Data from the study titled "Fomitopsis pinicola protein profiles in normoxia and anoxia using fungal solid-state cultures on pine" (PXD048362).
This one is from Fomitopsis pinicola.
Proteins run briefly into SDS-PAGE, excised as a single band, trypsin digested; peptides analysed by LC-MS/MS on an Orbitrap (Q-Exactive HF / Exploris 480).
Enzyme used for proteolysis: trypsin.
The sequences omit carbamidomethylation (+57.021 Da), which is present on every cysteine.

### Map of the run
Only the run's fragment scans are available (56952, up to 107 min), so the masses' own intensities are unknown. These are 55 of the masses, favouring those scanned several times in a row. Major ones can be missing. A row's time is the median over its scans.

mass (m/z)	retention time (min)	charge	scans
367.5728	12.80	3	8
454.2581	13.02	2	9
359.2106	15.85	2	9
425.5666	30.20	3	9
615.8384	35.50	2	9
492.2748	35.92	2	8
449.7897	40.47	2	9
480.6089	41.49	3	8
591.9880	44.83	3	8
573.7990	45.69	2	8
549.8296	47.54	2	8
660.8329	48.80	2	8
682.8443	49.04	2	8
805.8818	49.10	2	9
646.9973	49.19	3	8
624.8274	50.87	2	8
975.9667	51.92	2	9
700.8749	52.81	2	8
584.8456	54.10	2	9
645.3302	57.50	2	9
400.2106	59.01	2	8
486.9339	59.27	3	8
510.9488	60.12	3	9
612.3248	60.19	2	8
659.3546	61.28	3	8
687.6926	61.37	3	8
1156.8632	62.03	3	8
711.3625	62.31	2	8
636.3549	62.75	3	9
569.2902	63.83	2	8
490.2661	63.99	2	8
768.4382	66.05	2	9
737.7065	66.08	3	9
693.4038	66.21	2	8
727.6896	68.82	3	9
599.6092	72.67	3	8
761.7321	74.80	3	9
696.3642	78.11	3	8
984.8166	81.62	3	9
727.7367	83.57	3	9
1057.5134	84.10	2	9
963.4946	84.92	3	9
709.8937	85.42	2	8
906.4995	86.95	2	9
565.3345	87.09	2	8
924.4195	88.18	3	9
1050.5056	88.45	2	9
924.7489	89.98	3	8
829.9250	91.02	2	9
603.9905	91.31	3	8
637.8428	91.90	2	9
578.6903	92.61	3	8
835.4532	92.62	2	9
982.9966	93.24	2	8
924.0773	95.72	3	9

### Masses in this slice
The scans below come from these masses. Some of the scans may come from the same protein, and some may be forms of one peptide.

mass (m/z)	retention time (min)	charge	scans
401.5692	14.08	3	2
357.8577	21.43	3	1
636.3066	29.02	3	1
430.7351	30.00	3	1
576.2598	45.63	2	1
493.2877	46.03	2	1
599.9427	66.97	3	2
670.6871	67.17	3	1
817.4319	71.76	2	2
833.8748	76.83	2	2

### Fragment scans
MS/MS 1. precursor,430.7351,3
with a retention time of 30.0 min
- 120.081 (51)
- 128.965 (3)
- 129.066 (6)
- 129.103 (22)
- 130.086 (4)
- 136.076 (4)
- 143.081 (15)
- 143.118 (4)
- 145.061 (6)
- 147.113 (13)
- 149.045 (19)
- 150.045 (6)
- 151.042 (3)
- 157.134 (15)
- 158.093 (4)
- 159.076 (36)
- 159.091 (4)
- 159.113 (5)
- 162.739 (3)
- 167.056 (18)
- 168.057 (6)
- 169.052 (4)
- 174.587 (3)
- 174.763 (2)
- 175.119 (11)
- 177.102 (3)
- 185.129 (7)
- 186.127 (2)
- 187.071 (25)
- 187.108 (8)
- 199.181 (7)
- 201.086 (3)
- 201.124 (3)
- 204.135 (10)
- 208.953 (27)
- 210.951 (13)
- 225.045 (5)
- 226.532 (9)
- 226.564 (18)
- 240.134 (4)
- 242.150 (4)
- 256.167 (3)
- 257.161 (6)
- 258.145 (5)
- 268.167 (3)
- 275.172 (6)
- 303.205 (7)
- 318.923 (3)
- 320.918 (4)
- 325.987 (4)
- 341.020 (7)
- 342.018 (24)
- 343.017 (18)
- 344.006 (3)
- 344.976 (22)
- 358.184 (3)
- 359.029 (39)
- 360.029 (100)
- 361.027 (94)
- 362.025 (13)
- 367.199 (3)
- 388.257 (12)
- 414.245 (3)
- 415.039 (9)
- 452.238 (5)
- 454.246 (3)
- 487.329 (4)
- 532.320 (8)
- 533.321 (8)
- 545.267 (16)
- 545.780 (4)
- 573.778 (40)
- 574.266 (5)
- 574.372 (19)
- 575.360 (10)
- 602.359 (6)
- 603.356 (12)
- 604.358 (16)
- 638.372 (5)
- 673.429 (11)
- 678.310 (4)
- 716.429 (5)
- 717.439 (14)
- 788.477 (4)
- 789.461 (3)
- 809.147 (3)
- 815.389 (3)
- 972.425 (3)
Matched peaks: none
Leading candidate: no peptide assigned

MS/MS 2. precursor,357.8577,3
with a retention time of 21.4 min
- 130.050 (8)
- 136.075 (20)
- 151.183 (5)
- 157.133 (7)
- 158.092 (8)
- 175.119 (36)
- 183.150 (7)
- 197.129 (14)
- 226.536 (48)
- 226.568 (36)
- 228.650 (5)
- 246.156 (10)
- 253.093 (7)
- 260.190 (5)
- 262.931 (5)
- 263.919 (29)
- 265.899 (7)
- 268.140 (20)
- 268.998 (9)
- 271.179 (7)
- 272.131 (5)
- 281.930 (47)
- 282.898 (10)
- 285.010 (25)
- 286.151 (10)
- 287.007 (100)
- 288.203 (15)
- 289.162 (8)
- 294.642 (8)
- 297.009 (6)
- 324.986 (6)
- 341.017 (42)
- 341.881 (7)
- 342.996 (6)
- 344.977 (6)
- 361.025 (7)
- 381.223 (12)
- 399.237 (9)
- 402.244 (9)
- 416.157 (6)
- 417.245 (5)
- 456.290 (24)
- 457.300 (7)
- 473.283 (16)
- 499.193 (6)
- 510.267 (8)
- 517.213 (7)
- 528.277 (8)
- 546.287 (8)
Matched peaks:
175.119: y1 +R
246.156: y2 +A
456.290: y4 +PL
228.650: y4++
416.157: b3 +YDH
158.092: y1-NH3
499.193: b4-H2O
136.075: imm(Y)
Leading candidate: YDHTVPLAR [confident, 99%]
Likely interfering peptide: ERLEEELR, charge 3, m/z 358.52; its peaks: b2 286.151, y2 288.203, b3 399.237, y3 417.245, b4 528.277, y4 546.287

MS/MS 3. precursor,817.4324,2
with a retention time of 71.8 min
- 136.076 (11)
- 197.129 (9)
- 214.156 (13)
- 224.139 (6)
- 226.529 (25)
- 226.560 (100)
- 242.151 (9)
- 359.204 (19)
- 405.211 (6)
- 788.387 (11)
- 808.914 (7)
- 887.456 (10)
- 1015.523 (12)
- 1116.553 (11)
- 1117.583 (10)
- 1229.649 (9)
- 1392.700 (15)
Matched peaks:
359.204: y3 +PSR
788.387: y7
887.456: y8 +V
1015.523: y9 +Q
1116.553: y10 +T
1229.649: y11 +L
1392.700: y12 +Y
242.151: b2 +QL
405.211: b3 +Y
224.139: b2-H2O
214.156: a2
808.914: parent-NH3++
136.076: imm(Y)
Leading candidate: QLYLTQVLNSDPSR [confident, 99%]

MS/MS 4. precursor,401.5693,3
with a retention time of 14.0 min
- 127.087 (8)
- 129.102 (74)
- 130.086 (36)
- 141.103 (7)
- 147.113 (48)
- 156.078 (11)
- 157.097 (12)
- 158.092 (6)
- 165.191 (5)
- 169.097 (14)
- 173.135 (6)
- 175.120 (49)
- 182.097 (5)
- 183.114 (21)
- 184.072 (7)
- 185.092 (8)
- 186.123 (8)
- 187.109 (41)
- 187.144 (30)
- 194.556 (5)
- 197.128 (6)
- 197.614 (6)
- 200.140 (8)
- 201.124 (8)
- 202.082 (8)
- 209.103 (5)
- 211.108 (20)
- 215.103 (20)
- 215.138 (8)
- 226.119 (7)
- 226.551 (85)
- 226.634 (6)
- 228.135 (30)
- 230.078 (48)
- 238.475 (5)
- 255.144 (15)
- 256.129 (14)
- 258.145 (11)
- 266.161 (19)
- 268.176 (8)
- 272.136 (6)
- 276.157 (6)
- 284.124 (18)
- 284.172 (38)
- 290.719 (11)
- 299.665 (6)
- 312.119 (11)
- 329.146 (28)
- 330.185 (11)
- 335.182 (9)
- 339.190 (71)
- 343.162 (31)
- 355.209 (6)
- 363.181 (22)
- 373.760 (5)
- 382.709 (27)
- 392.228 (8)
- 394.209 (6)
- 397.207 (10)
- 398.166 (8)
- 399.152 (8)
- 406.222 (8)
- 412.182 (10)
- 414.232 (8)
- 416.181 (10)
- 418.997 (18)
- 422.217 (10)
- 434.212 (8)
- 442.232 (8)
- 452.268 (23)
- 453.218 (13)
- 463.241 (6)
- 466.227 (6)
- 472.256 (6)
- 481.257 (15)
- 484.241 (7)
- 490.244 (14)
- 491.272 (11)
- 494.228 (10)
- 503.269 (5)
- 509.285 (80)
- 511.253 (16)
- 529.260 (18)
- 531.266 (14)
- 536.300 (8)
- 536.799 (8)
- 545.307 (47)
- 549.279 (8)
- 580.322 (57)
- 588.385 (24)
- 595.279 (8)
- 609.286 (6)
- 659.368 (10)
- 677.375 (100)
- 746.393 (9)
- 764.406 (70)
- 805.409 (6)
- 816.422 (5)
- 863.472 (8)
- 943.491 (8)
Matched peaks:
147.113: y1 +K
276.157: y2 +E
363.181: y3 +S
182.097: y3++
494.228: y4 +M
595.279: y5 +T
805.409: y7 +PL
481.257: y8++ +R
545.307: y9++ +K
129.102: y1-H2O
130.086: y1-NH3
258.145: y2-H2O
394.209: y7-H2O++
943.491: y8-H2O
472.256: y8-H2O++
536.300: y9-H2O++
536.799: y9-NH3++
Leading candidate: LKRPLTMSEK [probable, 90%]
Likely interfering peptide: LNDVSPAGPAHK, charge 3, m/z 402.55; its peaks: b2 228.135, y2 284.172, b3 343.162, y3 355.209, b4 442.232, y5 509.285, b5 529.260, y6 580.322, y7 677.375, y8 764.406, y9 863.472

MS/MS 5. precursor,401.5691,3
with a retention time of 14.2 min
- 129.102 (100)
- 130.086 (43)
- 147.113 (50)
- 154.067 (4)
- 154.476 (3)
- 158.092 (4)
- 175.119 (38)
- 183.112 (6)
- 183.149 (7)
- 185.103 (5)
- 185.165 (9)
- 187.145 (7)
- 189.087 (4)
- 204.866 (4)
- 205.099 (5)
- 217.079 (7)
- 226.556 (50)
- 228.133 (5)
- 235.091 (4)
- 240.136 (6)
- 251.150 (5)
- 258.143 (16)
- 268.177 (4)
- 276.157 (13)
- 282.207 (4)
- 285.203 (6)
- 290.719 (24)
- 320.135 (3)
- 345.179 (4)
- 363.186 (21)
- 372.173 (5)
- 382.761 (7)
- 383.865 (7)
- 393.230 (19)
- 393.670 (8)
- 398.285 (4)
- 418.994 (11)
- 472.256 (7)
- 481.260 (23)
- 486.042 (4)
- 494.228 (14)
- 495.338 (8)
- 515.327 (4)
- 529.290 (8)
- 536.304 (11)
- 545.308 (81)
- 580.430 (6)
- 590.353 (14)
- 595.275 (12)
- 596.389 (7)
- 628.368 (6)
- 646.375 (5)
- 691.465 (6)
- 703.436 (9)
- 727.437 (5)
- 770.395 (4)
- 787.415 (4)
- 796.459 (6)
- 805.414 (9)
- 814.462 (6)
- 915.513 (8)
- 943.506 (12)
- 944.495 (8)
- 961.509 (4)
Same precursor as scan 4 and at about the same time. Recurring here: that scan's y1, y2, y3, y4, y5, y7, y8++ and y9++.
Matched peaks:
147.113: y1 +K
276.157: y2 +E
363.186: y3 +S
494.228: y4 +M
595.275: y5 +T
805.414: y7 +PL
961.509: y8 +R
481.260: y8++
545.308: y9++ +K
398.285: b3 +LKR
495.338: b4 +P
129.102: y1-H2O
130.086: y1-NH3
258.143: y2-H2O
345.179: y3-H2O
787.415: y7-H2O
943.506: y8-H2O
944.495: y8-NH3
472.256: y8-H2O++
536.304: y9-H2O++
691.465: b6-H2O
285.203: internal-KR
Leading candidate: LKRPLTMSEK [confident, 99%]

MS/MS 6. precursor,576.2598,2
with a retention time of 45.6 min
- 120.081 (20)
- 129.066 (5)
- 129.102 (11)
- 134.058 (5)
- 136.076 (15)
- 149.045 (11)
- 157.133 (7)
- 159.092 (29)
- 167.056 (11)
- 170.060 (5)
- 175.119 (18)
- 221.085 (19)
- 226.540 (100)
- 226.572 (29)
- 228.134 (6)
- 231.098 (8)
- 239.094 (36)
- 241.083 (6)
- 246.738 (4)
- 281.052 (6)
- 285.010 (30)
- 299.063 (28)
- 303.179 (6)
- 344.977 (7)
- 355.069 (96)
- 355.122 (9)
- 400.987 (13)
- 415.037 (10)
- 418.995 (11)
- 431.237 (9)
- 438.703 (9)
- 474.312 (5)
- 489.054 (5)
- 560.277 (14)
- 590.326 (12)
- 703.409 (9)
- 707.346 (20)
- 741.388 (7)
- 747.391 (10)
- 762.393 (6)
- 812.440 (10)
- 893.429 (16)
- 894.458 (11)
Matched peaks:
175.119: y1 +R
303.179: y3 +GA
431.237: y4 +Q
560.277: y5 +E
707.346: y6 +F
893.429: y7 +W
438.703: y7-NH3++
241.083: b2-H2O
231.098: a2
120.081: imm(F)
159.092: imm(W)
Leading candidate: EEWFEQGAR [confident, 99%]

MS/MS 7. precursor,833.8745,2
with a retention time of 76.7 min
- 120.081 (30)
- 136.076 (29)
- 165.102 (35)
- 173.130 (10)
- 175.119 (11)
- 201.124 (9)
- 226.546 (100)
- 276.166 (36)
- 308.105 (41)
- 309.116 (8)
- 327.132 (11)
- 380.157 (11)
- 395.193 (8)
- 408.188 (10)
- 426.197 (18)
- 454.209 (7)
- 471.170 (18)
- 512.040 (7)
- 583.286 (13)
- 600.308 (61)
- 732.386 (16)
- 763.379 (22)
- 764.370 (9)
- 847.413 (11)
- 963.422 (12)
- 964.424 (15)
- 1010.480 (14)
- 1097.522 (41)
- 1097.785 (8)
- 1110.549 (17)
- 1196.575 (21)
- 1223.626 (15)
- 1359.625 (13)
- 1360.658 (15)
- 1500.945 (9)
Matched peaks:
175.119: y1 +R
276.166: y2 +T
732.386: y6
847.413: y7 +D
1010.480: y8 +Y
1097.522: y9 +S
1196.575: y10 +V
1359.625: y11 +Y
308.105: b2 +FC
471.170: b3 +Y
120.081: imm(F)
136.076: imm(Y)
Leading candidate: FCYVSYDLDLDTR [confident, 99%]

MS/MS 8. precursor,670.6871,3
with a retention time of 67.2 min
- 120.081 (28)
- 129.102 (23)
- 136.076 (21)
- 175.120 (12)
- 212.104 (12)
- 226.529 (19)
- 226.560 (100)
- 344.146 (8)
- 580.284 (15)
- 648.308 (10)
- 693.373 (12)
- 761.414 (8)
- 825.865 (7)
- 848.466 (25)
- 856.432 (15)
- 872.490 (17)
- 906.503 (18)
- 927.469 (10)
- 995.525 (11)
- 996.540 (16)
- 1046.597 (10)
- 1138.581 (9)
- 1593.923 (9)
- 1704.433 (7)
Matched peaks:
175.120: y1 +R
580.284: y4 +NYQ
693.373: y5 +I
856.432: y6 +Y
927.469: y7 +A
872.490: b8
136.076: imm(Y)
Leading candidate: KVAMSLLEPNAYINYQR [probable, 90%]

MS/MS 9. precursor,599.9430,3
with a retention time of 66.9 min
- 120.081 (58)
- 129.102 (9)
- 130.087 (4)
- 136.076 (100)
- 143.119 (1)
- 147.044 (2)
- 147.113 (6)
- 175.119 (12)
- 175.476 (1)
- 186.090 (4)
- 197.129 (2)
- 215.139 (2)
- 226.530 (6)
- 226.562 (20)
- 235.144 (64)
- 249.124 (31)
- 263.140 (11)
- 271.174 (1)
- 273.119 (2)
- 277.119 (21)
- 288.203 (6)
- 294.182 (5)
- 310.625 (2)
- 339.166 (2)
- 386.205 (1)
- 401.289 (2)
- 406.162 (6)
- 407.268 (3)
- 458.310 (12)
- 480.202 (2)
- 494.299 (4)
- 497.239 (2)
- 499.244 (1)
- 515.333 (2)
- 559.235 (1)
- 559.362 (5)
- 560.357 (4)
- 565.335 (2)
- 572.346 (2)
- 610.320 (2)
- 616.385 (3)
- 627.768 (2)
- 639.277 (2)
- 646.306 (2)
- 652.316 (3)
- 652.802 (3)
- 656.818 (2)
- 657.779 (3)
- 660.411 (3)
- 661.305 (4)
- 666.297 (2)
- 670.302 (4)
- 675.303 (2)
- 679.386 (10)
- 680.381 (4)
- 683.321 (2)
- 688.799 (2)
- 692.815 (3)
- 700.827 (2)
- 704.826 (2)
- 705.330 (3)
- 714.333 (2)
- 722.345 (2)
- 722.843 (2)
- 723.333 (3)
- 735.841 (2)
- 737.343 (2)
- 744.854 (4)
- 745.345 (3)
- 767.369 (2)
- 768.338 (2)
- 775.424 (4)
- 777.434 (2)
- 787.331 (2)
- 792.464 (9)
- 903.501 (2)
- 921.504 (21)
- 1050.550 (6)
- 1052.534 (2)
Matched peaks: none
Leading candidate: not identified
Some peaks fit a peptide that may have been co-isolated: FEEINASLFK, charge 2, m/z 599.31; its peaks: y1 147.113, b2 277.119, y2 294.182, b3 406.162, y3 407.268, y4 494.299, y5 565.335, y7 792.464, y8 921.504, y9 1050.550

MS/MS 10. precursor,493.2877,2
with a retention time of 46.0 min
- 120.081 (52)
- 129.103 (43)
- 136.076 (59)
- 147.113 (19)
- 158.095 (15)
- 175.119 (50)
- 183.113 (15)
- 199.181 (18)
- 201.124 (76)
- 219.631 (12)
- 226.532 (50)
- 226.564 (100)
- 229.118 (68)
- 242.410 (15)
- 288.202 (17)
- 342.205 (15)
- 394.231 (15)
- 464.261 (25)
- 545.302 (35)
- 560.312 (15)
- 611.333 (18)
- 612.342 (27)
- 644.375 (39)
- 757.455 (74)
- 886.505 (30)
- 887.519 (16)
Matched peaks:
175.119: y1 +R
288.202: y2 +L
545.302: y4 +QE
644.375: y5 +V
757.455: y6 +L
886.505: y7 +E
229.118: b2 +VE
342.205: b3 +L
158.095: y1-NH3
201.124: a2
Leading candidate: VELVQELR [confident, 99%]

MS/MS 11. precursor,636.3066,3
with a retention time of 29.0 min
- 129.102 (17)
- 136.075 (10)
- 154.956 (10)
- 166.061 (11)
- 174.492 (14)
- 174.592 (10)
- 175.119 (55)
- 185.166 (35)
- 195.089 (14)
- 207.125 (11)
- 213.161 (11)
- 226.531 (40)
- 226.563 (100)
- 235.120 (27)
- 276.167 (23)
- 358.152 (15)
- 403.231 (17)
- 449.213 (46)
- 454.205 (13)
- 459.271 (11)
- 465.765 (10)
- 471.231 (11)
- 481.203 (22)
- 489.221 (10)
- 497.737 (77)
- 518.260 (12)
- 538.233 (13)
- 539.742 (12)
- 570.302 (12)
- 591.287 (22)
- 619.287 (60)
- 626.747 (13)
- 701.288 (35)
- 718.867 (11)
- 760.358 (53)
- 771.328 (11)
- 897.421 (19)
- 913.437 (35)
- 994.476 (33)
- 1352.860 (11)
Matched peaks:
175.119: y1 +R
403.231: y3 +ID
518.260: y4 +D
760.358: y6 +NQ
897.421: y7 +H
449.213: y7++
994.476: y8 +P
497.737: y8++
213.161: b2 +IV
570.302: b5 +YGH
913.437: b8 +LDD
489.221: y8-NH3++
185.166: a2
195.089: internal-GH
207.125: internal-PH-CO
235.120: internal-PH
358.152: internal-YGH
481.203: internal-HLDD
136.075: imm(Y)
Leading candidate: IVYGHLDDPHNQDIDR [confident, 99%]

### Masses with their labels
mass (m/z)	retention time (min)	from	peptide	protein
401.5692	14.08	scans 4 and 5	LKRPLTMSEK	Aconitate hydratase, mitochondrial (S8FI30)
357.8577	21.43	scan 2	YDHTVPLAR	histidine--tRNA ligase (S8DXN9)
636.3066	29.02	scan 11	IVYGHLDDPHNQDIDR	Aconitate hydratase, mitochondrial (S8FI30)
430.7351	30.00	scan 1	unassigned	-
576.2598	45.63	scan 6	EEWFEQGAR	Actin-related protein 2 (S8ED70)
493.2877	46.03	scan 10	VELVQELR	histidine--tRNA ligase (S8DXN9)
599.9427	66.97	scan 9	unassigned	-
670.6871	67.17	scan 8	KVAMSLLEPNAYINYQR	Aconitate hydratase, mitochondrial (S8FI30)
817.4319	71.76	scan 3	QLYLTQVLNSDPSR	Actin-related protein 2 (S8ED70)
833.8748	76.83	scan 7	FCYVSYDLDLDTR	Actin-related protein 2 (S8ED70)

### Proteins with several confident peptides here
- Scans 2 and 10: 2 peptides of histidine--tRNA ligase (FOMPIDRAFT_1127716, S8DXN9, Fomitopsis schrenkii). These scans cover residues 142-150 and 486-493 of its 587 residues.
- Scans 3, 6 and 7: 3 peptides of Actin-related protein 2 (FOMPIDRAFT_1117116, S8ED70, Fomitopsis schrenkii). These scans cover residues 217-229, 320-333 and 373-381 of its 391 residues.
- Scans 4, 5, 8 and 11: 3 peptides of Aconitate hydratase, mitochondrial (FOMPIDRAFT_1051810, S8FI30, Fomitopsis schrenkii). These scans cover residues 13-29 and 41-66 of its 765 residues.